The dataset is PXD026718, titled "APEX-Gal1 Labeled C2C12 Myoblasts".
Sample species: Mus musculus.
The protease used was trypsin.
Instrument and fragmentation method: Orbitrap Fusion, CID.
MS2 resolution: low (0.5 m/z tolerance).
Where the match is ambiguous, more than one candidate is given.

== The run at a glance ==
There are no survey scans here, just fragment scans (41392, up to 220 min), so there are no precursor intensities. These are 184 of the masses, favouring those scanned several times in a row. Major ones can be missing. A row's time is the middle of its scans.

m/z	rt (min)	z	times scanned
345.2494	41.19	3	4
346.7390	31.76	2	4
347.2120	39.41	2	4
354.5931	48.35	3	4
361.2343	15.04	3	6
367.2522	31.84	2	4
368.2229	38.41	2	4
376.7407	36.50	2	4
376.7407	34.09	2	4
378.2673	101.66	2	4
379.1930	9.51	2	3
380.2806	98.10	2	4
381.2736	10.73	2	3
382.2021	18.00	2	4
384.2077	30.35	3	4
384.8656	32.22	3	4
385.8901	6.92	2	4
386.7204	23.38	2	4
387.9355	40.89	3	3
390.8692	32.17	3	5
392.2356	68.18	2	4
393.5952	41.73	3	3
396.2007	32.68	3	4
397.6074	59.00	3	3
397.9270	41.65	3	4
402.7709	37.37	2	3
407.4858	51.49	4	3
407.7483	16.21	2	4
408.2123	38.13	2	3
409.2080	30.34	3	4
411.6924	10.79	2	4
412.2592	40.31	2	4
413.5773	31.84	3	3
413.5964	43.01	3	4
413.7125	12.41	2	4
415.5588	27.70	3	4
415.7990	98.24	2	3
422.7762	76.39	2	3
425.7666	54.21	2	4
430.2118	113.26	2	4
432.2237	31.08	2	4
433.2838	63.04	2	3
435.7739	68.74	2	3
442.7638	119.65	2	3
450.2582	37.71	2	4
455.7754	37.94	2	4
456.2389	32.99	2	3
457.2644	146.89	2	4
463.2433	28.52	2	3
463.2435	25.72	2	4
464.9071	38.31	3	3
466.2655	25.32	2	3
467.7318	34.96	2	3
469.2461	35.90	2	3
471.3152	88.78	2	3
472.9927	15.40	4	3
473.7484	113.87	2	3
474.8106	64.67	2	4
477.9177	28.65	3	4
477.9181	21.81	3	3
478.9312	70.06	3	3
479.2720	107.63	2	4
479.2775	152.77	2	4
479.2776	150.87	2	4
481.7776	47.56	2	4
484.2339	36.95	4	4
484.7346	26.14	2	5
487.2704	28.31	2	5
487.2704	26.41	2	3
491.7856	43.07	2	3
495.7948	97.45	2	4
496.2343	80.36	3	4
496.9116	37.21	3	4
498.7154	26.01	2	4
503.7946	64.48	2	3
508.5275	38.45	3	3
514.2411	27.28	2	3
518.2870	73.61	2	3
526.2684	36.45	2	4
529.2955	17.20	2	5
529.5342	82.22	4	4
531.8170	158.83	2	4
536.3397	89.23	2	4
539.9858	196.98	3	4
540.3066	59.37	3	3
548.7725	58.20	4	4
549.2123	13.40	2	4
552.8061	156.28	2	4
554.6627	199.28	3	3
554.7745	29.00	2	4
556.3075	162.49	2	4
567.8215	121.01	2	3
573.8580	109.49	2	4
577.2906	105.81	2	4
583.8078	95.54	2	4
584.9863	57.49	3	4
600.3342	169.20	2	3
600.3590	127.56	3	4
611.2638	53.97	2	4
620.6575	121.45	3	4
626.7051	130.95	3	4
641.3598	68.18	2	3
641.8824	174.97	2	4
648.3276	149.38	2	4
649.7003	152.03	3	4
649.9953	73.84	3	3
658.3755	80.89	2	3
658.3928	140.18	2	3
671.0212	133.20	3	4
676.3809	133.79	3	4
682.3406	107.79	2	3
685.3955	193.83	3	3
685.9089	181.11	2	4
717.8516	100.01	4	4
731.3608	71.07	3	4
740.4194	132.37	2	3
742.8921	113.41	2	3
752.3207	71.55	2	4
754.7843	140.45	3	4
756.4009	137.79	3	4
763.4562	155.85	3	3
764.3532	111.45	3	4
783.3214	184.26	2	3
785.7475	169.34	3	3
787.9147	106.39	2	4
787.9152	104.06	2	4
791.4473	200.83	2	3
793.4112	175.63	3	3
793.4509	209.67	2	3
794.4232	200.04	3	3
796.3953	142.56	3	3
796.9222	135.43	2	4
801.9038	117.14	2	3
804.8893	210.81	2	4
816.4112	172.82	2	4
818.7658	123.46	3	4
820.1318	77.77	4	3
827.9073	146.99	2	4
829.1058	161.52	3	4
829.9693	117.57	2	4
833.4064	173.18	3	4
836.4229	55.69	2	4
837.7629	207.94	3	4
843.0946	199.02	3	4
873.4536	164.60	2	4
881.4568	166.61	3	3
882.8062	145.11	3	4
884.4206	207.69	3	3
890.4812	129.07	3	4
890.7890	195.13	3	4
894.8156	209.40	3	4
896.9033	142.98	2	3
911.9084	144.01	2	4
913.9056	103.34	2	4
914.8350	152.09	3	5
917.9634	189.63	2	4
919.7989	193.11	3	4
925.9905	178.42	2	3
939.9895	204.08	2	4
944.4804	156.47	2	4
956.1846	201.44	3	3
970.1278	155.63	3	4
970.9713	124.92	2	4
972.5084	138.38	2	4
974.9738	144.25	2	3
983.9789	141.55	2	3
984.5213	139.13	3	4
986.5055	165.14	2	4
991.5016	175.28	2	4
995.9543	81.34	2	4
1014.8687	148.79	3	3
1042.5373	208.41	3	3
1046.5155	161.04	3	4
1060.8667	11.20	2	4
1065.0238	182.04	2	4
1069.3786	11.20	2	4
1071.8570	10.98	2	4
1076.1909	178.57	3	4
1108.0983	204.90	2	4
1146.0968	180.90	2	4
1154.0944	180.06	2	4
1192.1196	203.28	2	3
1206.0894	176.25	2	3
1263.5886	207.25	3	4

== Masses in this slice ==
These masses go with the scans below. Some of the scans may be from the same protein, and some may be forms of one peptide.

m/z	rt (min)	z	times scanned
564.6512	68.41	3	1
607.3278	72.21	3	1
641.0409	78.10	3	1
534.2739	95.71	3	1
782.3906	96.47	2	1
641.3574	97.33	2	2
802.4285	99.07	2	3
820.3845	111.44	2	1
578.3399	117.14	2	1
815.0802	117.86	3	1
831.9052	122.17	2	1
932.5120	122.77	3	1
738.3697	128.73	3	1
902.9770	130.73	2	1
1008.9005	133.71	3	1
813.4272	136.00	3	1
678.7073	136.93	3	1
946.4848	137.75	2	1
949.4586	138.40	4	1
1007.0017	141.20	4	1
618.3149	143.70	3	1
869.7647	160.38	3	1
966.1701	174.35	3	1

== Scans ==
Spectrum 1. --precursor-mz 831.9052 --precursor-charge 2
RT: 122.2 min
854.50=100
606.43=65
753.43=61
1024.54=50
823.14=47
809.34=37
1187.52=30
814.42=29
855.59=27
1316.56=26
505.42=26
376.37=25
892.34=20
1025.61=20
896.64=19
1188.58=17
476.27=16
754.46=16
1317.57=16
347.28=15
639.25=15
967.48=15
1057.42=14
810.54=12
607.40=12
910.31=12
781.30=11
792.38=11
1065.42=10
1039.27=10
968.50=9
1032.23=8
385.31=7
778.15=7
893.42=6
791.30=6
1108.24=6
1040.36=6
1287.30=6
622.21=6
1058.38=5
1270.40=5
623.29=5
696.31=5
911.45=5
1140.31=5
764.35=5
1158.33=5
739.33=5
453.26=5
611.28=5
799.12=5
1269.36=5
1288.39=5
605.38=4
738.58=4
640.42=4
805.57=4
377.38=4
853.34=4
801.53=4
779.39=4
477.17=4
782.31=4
Proposed peptide: WC[Carbamidomethyl]EYGLTFTEK[TMT6plex], probability 99%
Peak identities:
347.28	b2
376.37	y1
377.38	y1 isotope
476.27	b3
477.17	b3 isotope
505.42	y2
606.43	y3
607.40	y3 isotope
611.28	a4
639.25	b4
640.42	b4 isotope
696.31	b5
753.43	y4
754.46	y4 isotope
781.30	a6
791.30	b6-H2O
809.34	b6
810.54	b6 isotope
823.14	p-H2O^2+
854.50	y5
855.59	y5 isotope
892.34	b7-H2O
893.42	b7-H2O isotope
910.31	b7
911.45	b7 isotope
967.48	y6
968.50	y6 isotope
1024.54	y7
1025.61	y7 isotope
1057.42	b8
1058.38	b8 isotope
1158.33	b9
1187.52	y8
1188.58	y8 isotope
1316.56	y9
1317.57	y9 isotope

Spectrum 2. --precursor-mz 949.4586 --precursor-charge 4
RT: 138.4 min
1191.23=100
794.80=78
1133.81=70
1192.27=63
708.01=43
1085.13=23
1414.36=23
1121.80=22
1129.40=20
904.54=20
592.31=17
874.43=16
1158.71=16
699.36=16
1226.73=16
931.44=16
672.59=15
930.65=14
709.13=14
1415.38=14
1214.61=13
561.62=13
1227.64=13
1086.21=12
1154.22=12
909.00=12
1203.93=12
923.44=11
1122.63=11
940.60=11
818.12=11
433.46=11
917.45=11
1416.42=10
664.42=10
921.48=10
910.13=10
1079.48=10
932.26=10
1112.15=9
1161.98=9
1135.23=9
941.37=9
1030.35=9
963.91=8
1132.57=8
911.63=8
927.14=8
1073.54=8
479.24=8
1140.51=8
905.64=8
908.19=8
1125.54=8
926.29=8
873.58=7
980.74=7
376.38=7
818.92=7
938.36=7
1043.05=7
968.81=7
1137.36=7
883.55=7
Proposed peptide: AHMEDNC[Carbamidomethyl]PQFLAPDPLVIPMNHETEVTFQGK[TMT6plex], probability 90%
Peak identities:
708.01	y4 or b12^2+
794.80	y19^3+
818.12	y20^3+
908.19	y6
927.14	a8
968.81	b17^2+
1073.54	b19^2+
1085.13	y17^2+
1133.81	y18-H2O^2+ or y18-NH3^2+
1140.51	b30^3+
1191.23	y19^2+
1226.73	y20^2+
1414.36	b12
1415.38	b12 isotope

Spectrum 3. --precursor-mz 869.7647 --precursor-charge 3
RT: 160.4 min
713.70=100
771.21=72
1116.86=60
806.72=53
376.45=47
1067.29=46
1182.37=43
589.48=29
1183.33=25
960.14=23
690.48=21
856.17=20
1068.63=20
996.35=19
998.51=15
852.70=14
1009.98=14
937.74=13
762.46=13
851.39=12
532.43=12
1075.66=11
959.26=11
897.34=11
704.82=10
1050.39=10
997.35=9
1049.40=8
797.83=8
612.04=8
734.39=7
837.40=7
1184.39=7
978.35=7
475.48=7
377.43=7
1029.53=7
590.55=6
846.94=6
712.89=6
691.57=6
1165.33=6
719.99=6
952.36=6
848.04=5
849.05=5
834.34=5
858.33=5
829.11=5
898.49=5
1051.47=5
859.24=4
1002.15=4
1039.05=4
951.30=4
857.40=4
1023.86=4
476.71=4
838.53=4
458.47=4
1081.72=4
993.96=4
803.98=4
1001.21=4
Proposed peptide: TEAGVFEYVADPTFENFTGGVK[TMT6plex], probability 99%
Peak identities:
376.45	y1
377.43	y1 isotope
475.48	y2
532.43	y3
589.48	y4
590.55	y4 isotope
690.48	y5
691.57	y5 isotope
713.70	y11^2+
734.39	b7
771.21	y12^2+
806.72	y13^2+
829.11	b15^2+
837.40	y6
838.53	y6 isotope
856.17	y14^2+
897.34	b8
898.49	b8 isotope
937.74	y15^2+
959.26	b17^2+
996.35	b9
997.35	b9 isotope
1002.15	y16^2+
1009.98	b18^2+
1049.40	b10-H2O
1067.29	b20^2+ or b10
1075.66	y17^2+
1116.86	b21^2+
1182.37	b11
1183.33	b11 isotope

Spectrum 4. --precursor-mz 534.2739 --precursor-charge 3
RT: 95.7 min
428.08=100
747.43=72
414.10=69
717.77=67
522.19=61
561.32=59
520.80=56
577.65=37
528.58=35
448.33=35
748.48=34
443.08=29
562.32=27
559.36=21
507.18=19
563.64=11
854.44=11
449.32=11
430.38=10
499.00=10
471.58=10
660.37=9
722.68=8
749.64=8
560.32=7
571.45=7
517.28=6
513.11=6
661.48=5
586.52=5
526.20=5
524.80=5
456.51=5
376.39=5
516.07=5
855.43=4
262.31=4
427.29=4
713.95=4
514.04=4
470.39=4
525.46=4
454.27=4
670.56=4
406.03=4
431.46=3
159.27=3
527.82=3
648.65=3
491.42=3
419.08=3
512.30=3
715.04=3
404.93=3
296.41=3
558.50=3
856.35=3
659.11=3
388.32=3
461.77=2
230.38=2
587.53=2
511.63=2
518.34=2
Proposed peptide: [TMT6plex]-AEETGHWLWSR, probability 99%
Peak identities:
159.27	imm. W
262.31	y2
428.08	b6^2+
430.38	b2
431.46	b2 isotope
443.08	y6^2+
448.33	y3
449.32	y3 isotope
471.58	y7^2+
520.80	b7^2+
522.19	y8^2+
528.58	p-H2O^3+
559.36	b3
560.32	b3 isotope
561.32	y4
562.32	y4 isotope
577.65	b8^2+
586.52	y9^2+
660.37	b4
670.56	b9^2+
713.95	b10^2+
747.43	y5
748.48	y5 isotope
854.44	b6
855.43	b6 isotope

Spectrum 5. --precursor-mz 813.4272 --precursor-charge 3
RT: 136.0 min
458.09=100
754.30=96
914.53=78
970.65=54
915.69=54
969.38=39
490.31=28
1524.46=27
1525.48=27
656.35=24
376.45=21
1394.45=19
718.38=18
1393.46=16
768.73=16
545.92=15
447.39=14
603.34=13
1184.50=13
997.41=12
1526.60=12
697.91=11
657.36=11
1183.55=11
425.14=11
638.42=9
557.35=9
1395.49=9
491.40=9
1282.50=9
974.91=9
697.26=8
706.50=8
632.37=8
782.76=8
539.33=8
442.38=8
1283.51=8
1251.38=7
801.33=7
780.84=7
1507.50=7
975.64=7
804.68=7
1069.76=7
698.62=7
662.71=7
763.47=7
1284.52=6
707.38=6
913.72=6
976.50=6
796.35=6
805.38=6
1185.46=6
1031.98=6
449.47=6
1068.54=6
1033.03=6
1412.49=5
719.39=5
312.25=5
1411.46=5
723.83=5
Proposed peptide: VYLAPDGTSAEYGSIPVDINK[TMT6plex], probability 90%
Peak identities:
376.45	y1 or b3
447.39	b4
458.09	y6^2+
490.31	y2
491.40	y2 isotope
603.34	y3
662.71	b13^2+
697.26	b14-H2O^2+
706.50	b14^2+
718.38	y4
719.39	y4 isotope
754.30	b15-H2O^2+
914.53	y6
915.69	y6 isotope
974.91	b19^2+
1411.46	b14
1412.49	b14 isotope
1524.46	b15
1525.48	b15 isotope

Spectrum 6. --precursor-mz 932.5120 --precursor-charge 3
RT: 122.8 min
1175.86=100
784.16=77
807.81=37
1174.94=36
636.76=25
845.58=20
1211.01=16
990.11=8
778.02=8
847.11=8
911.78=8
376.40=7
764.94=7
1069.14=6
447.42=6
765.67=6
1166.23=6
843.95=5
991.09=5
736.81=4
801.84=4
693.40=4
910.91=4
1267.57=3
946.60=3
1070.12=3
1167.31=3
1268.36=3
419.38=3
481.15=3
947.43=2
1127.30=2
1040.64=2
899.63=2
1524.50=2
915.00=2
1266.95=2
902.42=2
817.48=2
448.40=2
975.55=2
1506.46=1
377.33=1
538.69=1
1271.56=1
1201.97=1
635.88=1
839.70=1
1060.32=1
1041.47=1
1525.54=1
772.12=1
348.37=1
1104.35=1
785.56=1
Proposed peptide: VYLAPDGTSAEYGSIPVDINK[TMT6plex]K[TMT6plex], probability 99%
Peak identities:
419.38	a4
447.42	b4
448.40	b4 isotope
481.15	y4^2+
636.76	y7^2+
736.81	y9^2+
784.16	y18^3+
807.81	y19^3+
845.58	y20^3+
946.60	y13^2+
990.11	y14^2+
1040.64	y15^2+
1069.14	y16^2+
1166.23	y18-H2O^2+
1174.94	y6
1211.01	y19^2+ or b21^2+

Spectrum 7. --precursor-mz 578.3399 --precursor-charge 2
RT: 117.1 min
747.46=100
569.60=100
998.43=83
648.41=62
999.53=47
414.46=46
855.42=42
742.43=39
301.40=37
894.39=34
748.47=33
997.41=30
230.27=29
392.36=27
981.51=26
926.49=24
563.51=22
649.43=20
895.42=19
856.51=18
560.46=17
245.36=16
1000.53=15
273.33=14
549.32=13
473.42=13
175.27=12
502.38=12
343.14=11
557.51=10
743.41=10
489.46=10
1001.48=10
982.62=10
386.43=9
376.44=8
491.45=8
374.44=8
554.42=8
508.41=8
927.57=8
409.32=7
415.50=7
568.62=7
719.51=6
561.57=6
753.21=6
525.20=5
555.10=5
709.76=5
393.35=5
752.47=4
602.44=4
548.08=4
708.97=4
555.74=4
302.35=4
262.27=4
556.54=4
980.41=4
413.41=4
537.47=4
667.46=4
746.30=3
Proposed peptide: [TMT6plex]-ALYAVFSR, probability 98%
Peak identities:
175.27	y1
262.27	y2
273.33	a1
301.40	b1
386.43	a2
409.32	y3
414.46	b2
415.50	b2 isotope
508.41	y4
549.32	a3
569.60	p-H2O^2+
648.41	b4
649.43	b4 isotope
719.51	a5
742.43	y6
743.41	y6 isotope
747.46	b5
748.47	b5 isotope
855.42	y7
856.51	y7 isotope
894.39	b6
895.42	b6 isotope
981.51	b7
982.62	b7 isotope

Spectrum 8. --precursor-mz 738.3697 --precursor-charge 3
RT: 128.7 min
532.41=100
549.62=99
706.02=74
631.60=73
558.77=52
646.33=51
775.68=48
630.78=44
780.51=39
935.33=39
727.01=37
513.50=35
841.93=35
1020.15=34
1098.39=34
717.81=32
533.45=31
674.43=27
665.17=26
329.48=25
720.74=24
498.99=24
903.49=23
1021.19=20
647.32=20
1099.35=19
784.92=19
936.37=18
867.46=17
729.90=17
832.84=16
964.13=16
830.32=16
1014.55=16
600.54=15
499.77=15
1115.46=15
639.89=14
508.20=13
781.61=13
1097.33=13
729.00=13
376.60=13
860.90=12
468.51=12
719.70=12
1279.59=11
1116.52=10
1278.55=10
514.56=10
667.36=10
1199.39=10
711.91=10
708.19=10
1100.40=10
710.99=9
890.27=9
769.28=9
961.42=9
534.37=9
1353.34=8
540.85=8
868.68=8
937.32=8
Proposed peptide: [TMT6plex]-VPSPGISFTYC[Carbamidomethyl]ENPM[Oxidation]IR, probability 99%
Peak identities:
329.48	b1
468.51	y7^2+
498.99	b8-H2O^2+
508.20	b8^2+
513.50	b3
514.56	b3 isotope
532.41	y4
533.45	y4 isotope
549.62	y8^2+ or b9-H2O^2+
558.77	b9^2+
600.54	y9^2+
639.89	b10^2+
646.33	y5
647.32	y5 isotope
667.36	b5
710.99	b11-H2O^2+
717.81	y11^2+
775.68	y6 or b12-H2O^2+
780.51	b6
781.61	b6 isotope
867.46	b7
890.27	b14^2+
935.33	y7
936.37	y7 isotope
1014.55	b8
1020.15	b16^2+
1098.39	y8
1099.35	y8 isotope
1199.39	y9

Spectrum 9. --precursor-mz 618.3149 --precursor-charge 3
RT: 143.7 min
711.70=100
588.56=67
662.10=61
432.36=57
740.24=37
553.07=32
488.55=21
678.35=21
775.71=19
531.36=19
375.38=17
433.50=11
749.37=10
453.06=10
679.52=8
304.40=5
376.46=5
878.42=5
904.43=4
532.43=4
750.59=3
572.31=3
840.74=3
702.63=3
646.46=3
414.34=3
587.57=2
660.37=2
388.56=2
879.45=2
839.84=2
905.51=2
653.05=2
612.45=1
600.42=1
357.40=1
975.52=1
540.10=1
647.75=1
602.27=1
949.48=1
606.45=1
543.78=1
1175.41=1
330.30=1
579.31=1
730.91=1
Proposed peptide: [TMT6plex]-AMTLEEAEAFVGAER, probability 99%
Peak identities:
304.40	y2
375.38	y3 or y7^2+
432.36	y4 or b2
453.06	b6^2+
488.55	b7^2+
531.36	y5
532.43	y5 isotope
553.07	b8^2+
588.56	b9^2+
646.46	b4
660.37	y6-H2O
662.10	b10^2+
678.35	y6
679.52	y6 isotope
711.70	y13^2+ or b11^2+
740.24	b12^2+
749.37	y7
775.71	b13^2+
878.42	y8
879.45	y8 isotope
904.43	b6
905.51	b6 isotope

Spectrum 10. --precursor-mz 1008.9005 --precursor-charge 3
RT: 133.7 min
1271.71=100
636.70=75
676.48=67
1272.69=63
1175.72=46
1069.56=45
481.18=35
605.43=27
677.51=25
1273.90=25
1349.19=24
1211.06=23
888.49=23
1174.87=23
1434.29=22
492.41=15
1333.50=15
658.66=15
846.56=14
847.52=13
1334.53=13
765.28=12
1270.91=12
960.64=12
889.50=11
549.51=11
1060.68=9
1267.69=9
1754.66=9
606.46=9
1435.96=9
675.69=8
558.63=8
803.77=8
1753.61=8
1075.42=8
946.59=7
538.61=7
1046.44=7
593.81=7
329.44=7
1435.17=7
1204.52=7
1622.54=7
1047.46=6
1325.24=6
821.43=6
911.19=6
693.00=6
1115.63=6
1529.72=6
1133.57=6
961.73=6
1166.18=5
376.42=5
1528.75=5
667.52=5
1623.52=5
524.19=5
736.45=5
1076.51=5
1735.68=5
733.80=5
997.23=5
Compared with scan 6, the neutral mass is about 229.17 Da heavier. Recurring here: that scan's y4^2+, y6, y7^2+, y9^2+, y13^2+ and y16^2+. Moved by the same mass: that scan's b4 to 676.48.
Proposed peptide: [TMT6plex]-VYLAPDGTSAEYGSIPVDINK[TMT6plex]K[TMT6plex], probability 99%
Peak identities:
329.44	b1
376.42	y1
481.18	y4^2+
492.41	b2
538.61	y5^2+
605.43	b3
606.46	b3 isotope
636.70	y7^2+
667.52	b11^2+
676.48	b4
677.51	b4 isotope
693.00	y8^2+
736.45	y9^2+
765.28	y10^2+
846.56	y11^2+
888.49	b6
889.50	b6 isotope
911.19	y12^2+
946.59	y13^2+
960.64	y4
961.73	y4 isotope
1046.44	b8
1069.56	y16^2+
1115.63	b9-H2O
1133.57	b9
1166.18	y18-H2O^2+
1174.87	y6
1204.52	b10
1211.06	y19^2+
1267.69	y20^2+
1271.71	y7
1272.69	y7 isotope
1325.24	b21^2+
1333.50	b11
1334.53	b11 isotope
1349.19	y21^2+
1528.75	y10

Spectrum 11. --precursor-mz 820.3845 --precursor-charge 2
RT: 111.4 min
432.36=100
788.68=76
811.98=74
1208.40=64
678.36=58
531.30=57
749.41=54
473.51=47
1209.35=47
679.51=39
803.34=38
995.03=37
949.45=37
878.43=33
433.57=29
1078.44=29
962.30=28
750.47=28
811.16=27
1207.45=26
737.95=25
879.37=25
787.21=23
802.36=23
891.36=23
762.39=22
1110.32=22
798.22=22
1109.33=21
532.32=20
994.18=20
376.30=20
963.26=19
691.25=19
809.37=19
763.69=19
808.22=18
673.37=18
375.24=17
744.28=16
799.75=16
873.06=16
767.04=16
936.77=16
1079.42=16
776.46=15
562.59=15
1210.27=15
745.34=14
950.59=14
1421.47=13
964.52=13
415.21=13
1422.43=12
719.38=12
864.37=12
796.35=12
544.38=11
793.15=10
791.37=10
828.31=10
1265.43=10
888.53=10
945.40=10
Relative to scan 9, the neutral mass is about 213.17 Da lighter. The peaks in common include scan 9's y5, y6, y7 and y8. Shifted by that mass: that scan's b6 to 691.25.
Proposed peptide: AM[Oxidation]TLEEAEAFVGAER, probability 99%
Peak identities:
375.24	y3
415.21	b4-H2O or y4-NH3
432.36	y4
531.30	y5
532.32	y5 isotope
673.37	b6-H2O
678.36	y6
691.25	b6
744.28	b7-H2O
749.41	y7
750.47	y7 isotope
762.39	b7
878.43	y8
891.36	b8
949.45	y9
950.59	y9 isotope
962.30	b9
963.26	b9 isotope
1078.44	y10
1079.42	y10 isotope
1109.33	b10
1207.45	y11
1208.40	b11
1209.35	b11 isotope
1265.43	b12

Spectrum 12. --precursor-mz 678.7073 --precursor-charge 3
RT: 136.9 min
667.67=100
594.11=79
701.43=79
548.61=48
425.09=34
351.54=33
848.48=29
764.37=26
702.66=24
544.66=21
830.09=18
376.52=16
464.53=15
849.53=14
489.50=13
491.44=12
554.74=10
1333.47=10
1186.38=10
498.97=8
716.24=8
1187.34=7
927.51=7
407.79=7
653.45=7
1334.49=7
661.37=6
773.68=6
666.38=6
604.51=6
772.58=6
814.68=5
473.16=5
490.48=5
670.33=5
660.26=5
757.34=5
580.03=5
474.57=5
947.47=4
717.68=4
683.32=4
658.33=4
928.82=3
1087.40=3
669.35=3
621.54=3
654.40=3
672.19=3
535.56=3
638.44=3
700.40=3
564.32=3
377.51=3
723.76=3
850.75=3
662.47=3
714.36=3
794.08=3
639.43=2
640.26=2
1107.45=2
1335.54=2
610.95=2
Proposed peptide: [TMT6plex]-STGGPGAGLC[Carbamidomethyl]VFPLDK[TMT6plex], probability 99%
Peak identities:
351.54	y4^2+
376.52	y1
377.51	y1 isotope
407.79	b8^2+
425.09	y5^2+
464.53	b9^2+
491.44	y2
544.66	b10^2+
554.74	y7^2+
594.11	b11^2+
604.51	y3
610.95	y8^2+
667.67	b12^2+
701.43	y4
757.34	b7
830.09	b15^2+
848.48	y5
849.53	y5 isotope
927.51	b9
947.47	y6
1087.40	b10
1186.38	b11
1187.34	b11 isotope
1333.47	b12
1334.49	b12 isotope

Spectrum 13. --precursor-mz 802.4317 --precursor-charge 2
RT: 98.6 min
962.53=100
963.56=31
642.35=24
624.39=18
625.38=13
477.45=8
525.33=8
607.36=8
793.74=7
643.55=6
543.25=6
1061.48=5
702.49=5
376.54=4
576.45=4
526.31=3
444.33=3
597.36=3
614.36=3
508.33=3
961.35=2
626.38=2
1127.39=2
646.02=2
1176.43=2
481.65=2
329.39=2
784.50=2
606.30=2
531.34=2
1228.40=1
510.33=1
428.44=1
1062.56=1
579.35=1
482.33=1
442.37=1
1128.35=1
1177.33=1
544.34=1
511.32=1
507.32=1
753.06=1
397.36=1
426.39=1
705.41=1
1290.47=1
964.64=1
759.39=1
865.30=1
Proposed peptide: VTLNDVPC[Carbamidomethyl]EVTK[TMT6plex], probability 99%
Peak identities:
477.45	y2
525.33	b5-H2O
543.25	b5
544.34	b5 isotope
576.45	y3
614.36	a6
624.39	b6-H2O
642.35	b6
702.49	y10^2+
962.53	y6
963.56	y6 isotope
1061.48	y7
1062.56	y7 isotope
1127.39	b10
1128.35	b10 isotope

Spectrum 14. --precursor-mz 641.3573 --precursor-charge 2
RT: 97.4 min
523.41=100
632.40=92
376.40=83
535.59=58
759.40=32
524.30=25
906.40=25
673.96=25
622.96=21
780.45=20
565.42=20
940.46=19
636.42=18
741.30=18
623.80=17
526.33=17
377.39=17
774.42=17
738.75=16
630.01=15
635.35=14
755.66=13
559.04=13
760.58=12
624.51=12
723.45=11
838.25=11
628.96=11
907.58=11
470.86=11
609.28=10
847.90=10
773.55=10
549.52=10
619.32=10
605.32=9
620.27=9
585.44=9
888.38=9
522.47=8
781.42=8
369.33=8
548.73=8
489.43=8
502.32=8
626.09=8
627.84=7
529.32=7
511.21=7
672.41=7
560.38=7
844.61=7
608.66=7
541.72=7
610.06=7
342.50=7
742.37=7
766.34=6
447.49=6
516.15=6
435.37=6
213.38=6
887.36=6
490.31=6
Proposed peptide: LVEC[Carbamidomethyl]GSLFK[TMT6plex], probability 99%
Peak identities:
376.40	y1
377.39	y1 isotope
470.86	y6^2+
502.32	b4
523.41	y2
524.30	y2 isotope
535.59	y7^2+
632.40	p-H2O^2+
636.42	y3
723.45	y4
741.30	b7-H2O
759.40	b7
760.58	b7 isotope
780.45	y5
781.42	y5 isotope
888.38	b8-H2O
906.40	b8
907.58	b8 isotope
940.46	y6

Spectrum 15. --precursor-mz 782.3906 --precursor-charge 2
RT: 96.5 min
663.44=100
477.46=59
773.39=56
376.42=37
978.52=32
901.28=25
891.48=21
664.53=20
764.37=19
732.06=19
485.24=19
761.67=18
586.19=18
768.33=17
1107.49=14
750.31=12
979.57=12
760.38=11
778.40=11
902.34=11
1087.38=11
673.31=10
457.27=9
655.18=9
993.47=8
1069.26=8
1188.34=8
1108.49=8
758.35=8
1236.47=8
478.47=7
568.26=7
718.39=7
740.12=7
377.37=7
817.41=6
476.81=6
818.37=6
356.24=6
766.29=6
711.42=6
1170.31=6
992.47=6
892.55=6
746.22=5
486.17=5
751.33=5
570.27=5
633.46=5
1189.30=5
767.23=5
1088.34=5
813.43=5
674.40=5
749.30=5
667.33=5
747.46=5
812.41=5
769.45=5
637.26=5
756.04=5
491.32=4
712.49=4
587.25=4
Proposed peptide: TPEEESIDWTK[TMT6plex], probability 99%
Peak identities:
376.42	y1
377.37	y1 isotope
457.27	b4
477.46	y2
478.47	y2 isotope
568.26	b5-H2O
586.19	b5
587.25	b5 isotope
655.18	b6-H2O
663.44	y3
664.53	y3 isotope
673.31	b6
674.40	b6 isotope
732.06	y10^2+
758.35	a7
760.38	y4-H2O
768.33	b7-H2O
769.45	b7-H2O isotope
773.39	p-H2O^2+
778.40	y4
891.48	y5
892.55	y5 isotope
901.28	b8
902.34	b8 isotope
978.52	y6
979.57	y6 isotope
1087.38	b9
1088.34	b9 isotope
1107.49	y7
1108.49	y7 isotope
1188.34	b10
1189.30	b10 isotope
1236.47	y8

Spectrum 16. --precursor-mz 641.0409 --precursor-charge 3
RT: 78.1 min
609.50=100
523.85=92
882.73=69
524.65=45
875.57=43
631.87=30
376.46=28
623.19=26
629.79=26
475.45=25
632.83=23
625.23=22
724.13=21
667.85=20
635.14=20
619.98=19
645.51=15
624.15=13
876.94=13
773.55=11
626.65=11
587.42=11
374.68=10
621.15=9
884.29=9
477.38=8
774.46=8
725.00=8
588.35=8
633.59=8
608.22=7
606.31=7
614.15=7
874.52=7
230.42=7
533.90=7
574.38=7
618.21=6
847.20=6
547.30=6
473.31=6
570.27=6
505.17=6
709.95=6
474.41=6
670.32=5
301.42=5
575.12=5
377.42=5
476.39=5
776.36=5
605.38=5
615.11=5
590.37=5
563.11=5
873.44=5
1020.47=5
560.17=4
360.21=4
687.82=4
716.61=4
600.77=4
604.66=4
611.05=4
Proposed peptide: [TMT6plex]-K[TMT6plex]C[Carbamidomethyl]PSDTEGLVK[TMT6plex], probability 99%
Peak identities:
374.68	b2^2+
376.46	y1
377.42	y1 isotope
475.45	y2
476.39	y2 isotope
523.85	b5^2+
574.38	b6^2+
587.42	b1
629.79	b7-H2O^2+
635.14	p-H2O^3+
645.51	y4
724.13	b9^2+
773.55	b10^2+
875.57	y6

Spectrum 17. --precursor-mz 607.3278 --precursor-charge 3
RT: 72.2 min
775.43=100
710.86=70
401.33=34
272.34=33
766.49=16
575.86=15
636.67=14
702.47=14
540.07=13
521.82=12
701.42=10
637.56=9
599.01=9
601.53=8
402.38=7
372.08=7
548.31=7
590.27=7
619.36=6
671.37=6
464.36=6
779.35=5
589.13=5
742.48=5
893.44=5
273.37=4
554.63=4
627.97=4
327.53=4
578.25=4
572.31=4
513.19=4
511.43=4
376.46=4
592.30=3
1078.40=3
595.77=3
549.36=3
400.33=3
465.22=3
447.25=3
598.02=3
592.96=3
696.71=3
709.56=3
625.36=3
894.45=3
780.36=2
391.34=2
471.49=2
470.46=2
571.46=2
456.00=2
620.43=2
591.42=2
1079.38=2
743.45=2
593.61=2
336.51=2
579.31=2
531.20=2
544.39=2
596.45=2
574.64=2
Proposed peptide: K[TMT6plex]ITVAGQNC[Carbamidomethyl]AFEPR, probability 95%
Peak identities:
272.34	y2
400.33	b6^2+
401.33	y3
402.38	y3 isotope
447.25	y7^2+
464.36	b7^2+
471.49	b2
511.43	y8^2+
521.82	b8^2+
540.07	y9^2+
544.39	a3
548.31	y4
549.36	y4 isotope
619.36	y5
620.43	y5 isotope
636.67	b10^2+
701.42	b11-H2O^2+
710.86	b11^2+
742.48	b5
743.45	b5 isotope
779.35	y6
780.36	y6 isotope
893.44	y7
894.45	y7 isotope

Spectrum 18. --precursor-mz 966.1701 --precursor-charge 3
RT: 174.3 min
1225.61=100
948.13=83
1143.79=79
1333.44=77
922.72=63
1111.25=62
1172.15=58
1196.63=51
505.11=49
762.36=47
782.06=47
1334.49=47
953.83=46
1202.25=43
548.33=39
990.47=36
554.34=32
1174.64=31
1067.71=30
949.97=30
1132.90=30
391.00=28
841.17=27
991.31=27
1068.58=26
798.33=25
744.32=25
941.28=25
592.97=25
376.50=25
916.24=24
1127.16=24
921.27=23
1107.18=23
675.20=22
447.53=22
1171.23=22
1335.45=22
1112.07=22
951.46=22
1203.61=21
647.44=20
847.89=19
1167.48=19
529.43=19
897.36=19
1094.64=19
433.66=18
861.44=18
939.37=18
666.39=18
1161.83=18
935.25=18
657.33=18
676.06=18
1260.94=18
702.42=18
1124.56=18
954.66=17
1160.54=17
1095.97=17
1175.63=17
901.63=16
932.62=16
Proposed peptide: unassigned

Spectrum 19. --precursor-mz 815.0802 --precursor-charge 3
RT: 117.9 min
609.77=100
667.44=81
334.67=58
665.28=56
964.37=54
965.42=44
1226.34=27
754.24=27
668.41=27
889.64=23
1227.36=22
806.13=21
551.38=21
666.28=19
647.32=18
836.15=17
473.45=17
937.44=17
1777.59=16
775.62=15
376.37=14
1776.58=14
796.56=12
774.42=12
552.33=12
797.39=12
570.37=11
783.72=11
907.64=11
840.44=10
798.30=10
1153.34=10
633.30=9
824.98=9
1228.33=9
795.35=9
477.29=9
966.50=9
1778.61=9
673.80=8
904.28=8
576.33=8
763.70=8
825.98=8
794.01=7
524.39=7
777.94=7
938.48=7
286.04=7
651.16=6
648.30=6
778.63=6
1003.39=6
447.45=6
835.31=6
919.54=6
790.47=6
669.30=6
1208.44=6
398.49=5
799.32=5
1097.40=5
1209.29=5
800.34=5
Proposed peptide: TLTETDLYC[Carbamidomethyl]EPPEVQPPPK[TMT6plex], probability 99%
Peak identities:
286.04	y3^2+
334.67	y4^2+
376.37	y1
398.49	y5^2+
473.45	y2
570.37	y3
609.77	y9^2+
633.30	a6
665.28	y10-H2O^2+ or y10-NH3^2+
667.44	y4
668.41	y4 isotope
673.80	y10^2+
754.24	y11^2+
774.42	b7
775.62	b13^2+
795.35	y5
824.98	b14^2+
835.31	y12^2+
919.54	b8-H2O
937.44	b8 or b16^2+
1097.40	b9
1208.44	b10-H2O
1209.29	b10-H2O isotope
1226.34	b10
1227.36	b10 isotope
1776.58	b15
1777.59	b15 isotope

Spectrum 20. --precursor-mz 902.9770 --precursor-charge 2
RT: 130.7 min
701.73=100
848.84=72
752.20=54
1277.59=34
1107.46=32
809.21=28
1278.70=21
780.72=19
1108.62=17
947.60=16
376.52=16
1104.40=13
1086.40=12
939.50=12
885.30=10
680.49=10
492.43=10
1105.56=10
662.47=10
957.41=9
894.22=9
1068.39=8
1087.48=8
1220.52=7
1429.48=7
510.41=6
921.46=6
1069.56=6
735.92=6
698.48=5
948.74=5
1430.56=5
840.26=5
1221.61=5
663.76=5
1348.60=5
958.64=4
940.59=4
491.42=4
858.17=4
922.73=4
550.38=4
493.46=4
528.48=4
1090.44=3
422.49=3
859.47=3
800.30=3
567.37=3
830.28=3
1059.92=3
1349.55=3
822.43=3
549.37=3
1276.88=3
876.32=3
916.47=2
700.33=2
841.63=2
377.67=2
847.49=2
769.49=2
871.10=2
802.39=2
Compared with scan 12, this peptide measures about 229.16 Da lighter. Shared peaks include scan 12's y2, y4, y5 and y6. Shifted by that mass: that scan's b9 to 698.48, b10 to 858.17, b11 to 957.41, b12 to 1104.40.
Proposed peptide: STGGPGAGLC[Carbamidomethyl]VFPLDK[TMT6plex], probability 99%
Peak identities:
491.42	y2
698.48	b9
701.73	y4
752.20	y12^2+
780.72	y13^2+
809.21	y14^2+
840.26	b10-H2O
848.84	y5
858.17	b10
859.47	y15^2+
894.22	p-H2O^2+
939.50	b11-H2O
940.59	b11-H2O isotope
947.60	y6
948.74	y6 isotope
957.41	b11
1086.40	b12-H2O
1087.48	b12-H2O isotope
1090.44	y7-NH3
1104.40	b12
1105.56	b12 isotope
1107.46	y7
1108.62	y7 isotope
1220.52	y8
1221.61	y8 isotope
1277.59	y9
1278.70	y9 isotope
1348.60	y10
1349.55	y10 isotope
1429.48	b15
1430.56	b15 isotope

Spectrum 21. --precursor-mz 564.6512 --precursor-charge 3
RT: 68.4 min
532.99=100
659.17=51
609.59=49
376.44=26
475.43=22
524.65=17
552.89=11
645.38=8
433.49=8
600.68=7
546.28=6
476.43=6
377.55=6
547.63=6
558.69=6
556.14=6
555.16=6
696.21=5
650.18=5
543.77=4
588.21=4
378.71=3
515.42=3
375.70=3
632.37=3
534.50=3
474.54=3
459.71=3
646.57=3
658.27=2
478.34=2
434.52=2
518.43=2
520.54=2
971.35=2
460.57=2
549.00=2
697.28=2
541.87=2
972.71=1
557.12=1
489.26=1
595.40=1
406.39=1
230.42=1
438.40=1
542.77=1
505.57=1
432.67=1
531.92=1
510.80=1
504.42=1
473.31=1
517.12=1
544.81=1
Against scan 16, the neutral mass is about 229.17 Da lighter. The peaks in common include scan 16's y1, y2 and y4. Shifted by that mass, divided by the ion's charge: that scan's b6^2+ to 459.71, b9^2+ to 609.59, b10^2+ to 659.17.
Proposed peptide: K[TMT6plex]C[Carbamidomethyl]PSDTEGLVK[TMT6plex], probability 60%; else [TMT6plex]-KC[Carbamidomethyl]PSDTEGLVK[TMT6plex], probability 25%
Peak identities (top candidate):
376.44	y1
377.55	y1 isotope
459.71	b6^2+
475.43	y2
476.43	y2 isotope
518.43	b2
524.65	b7^2+
543.77	b8-H2O^2+
552.89	b8^2+
609.59	b9^2+
645.38	y4
646.57	y4 isotope
659.17	b10^2+

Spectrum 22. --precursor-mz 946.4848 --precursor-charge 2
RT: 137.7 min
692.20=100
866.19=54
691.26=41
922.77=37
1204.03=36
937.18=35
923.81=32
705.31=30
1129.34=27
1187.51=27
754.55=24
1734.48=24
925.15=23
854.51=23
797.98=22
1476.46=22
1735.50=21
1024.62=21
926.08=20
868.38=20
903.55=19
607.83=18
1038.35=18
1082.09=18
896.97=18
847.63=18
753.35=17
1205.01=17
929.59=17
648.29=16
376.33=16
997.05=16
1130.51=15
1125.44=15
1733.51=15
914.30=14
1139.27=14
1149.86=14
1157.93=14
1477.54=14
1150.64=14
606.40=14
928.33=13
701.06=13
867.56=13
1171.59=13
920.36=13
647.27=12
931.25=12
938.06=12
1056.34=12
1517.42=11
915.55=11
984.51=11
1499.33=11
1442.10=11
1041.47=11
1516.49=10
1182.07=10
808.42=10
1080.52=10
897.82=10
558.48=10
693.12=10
Compared with scan 1, this peptide measures about 229.16 Da heavier. Shared peaks include that scan's y1, y3, y4, y5, y7 and y8. Moved by the same mass: that scan's b3 to 705.31, b4 to 868.38, b5 to 925.15, b6 to 1038.35.
Proposed peptide: [TMT6plex]-WC[Carbamidomethyl]EYGLTFTEK[TMT6plex], probability 99%
Peak identities:
376.33	y1
606.40	y3
705.31	b3
753.35	y4
854.51	y5
868.38	b4
925.15	b5
937.18	p-H2O^2+
1024.62	y7
1038.35	b6
1187.51	y8
1476.46	y10
1477.54	y10 isotope
1516.49	b10
1517.42	b10 isotope

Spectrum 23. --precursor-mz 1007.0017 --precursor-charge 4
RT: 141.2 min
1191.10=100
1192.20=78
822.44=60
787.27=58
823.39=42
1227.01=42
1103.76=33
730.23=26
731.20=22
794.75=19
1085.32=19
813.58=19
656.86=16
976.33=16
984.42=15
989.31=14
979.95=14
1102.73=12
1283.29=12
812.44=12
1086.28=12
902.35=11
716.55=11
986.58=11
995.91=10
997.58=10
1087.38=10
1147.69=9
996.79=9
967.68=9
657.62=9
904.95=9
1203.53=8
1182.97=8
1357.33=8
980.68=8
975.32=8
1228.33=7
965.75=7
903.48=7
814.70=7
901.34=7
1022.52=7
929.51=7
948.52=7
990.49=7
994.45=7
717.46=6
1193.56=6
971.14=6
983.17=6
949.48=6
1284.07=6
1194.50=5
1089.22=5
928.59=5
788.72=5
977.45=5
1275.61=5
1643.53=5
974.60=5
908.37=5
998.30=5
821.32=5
Proposed peptide: [TMT6plex]-AHMEDNC[Carbamidomethyl]PQFLAPDPLVIPMNHETEVTFQGK[TMT6plex] selected as M+1, probability 90%
Peak identities:
656.86	b9^2+
730.23	b10^2+
787.27	b11^2+
794.75	y19^3+
813.58	b5 or b12-H2O^2+
822.44	b12^2+
904.95	y22^3+
908.37	y6
928.59	b14^2+
971.14	y15-H2O^2+
979.95	y15^2+ or y24^3+
1085.32	y17^2+
1103.76	y27-H2O^3+
1191.10	y19^2+
1227.01	y20^2+
1283.29	y21^2+

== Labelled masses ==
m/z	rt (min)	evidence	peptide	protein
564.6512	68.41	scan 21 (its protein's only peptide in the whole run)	K[TMT6plex]C[Carbamidomethyl]PSDTEGLVK[TMT6plex] (site uncertain)	Mpzl1 (rests on one peptide)
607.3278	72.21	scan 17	K[TMT6plex]ITVAGQNC[Carbamidomethyl]AFEPR	Plxnb2
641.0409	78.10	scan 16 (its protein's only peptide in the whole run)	[TMT6plex]-K[TMT6plex]C[Carbamidomethyl]PSDTEGLVK[TMT6plex]	Mpzl1 (rests on one peptide)
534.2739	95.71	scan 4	[TMT6plex]-AEETGHWLWSR	Plxnb2
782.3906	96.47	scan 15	TPEEESIDWTK[TMT6plex]	Lman2
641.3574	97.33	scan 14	LVEC[Carbamidomethyl]GSLFK[TMT6plex]	Plxnb2
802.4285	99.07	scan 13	VTLNDVPC[Carbamidomethyl]EVTK[TMT6plex]	Plxnb2
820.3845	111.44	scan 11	AM[Oxidation]TLEEAEAFVGAER	Plxnb2
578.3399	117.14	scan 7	[TMT6plex]-ALYAVFSR	Plxnb2
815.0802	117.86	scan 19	TLTETDLYC[Carbamidomethyl]EPPEVQPPPK[TMT6plex]	Plxnb2
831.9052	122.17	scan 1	WC[Carbamidomethyl]EYGLTFTEK[TMT6plex]	Vdac2
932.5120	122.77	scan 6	VYLAPDGTSAEYGSIPVDINK[TMT6plex]K[TMT6plex]	Plxnb2
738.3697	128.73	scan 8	[TMT6plex]-VPSPGISFTYC[Carbamidomethyl]ENPM[Oxidation]IR	Plxnb2
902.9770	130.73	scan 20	STGGPGAGLC[Carbamidomethyl]VFPLDK[TMT6plex]	Plxnb2
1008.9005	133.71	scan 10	[TMT6plex]-VYLAPDGTSAEYGSIPVDINK[TMT6plex]K[TMT6plex]	Plxnb2
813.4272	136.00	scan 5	VYLAPDGTSAEYGSIPVDINK[TMT6plex]	Plxnb2
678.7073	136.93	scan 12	[TMT6plex]-STGGPGAGLC[Carbamidomethyl]VFPLDK[TMT6plex]	Plxnb2
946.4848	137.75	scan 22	[TMT6plex]-WC[Carbamidomethyl]EYGLTFTEK[TMT6plex]	Vdac2
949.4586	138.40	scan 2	AHMEDNC[Carbamidomethyl]PQFLAPDPLVIPMNHETEVTFQGK[TMT6plex]	Plxnb2
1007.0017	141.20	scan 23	[TMT6plex]-AHMEDNC[Carbamidomethyl]PQFLAPDPLVIPMNHETEVTFQGK[TMT6plex] selected as M+1	Plxnb2
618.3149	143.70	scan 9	[TMT6plex]-AMTLEEAEAFVGAER	Plxnb2
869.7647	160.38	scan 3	TEAGVFEYVADPTFENFTGGVK[TMT6plex]	Plxnb2
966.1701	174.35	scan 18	unknown	-

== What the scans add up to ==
- Scans 2, 3, 4, 5, 6, 7, 8, 9, 10, 11, 12, 13, 14, 17, 19, 20 and 23: 13 peptides of Plexin-B2 (Plxnb2, B2RXS4). These scans cover residues 109-117, 293-300, 304-319, 420-441, 506-516, 662-692, 840-853, 933-944, 973-989, 1088-1109, 1126-1140 and 1145-1163 of its 1842 residues.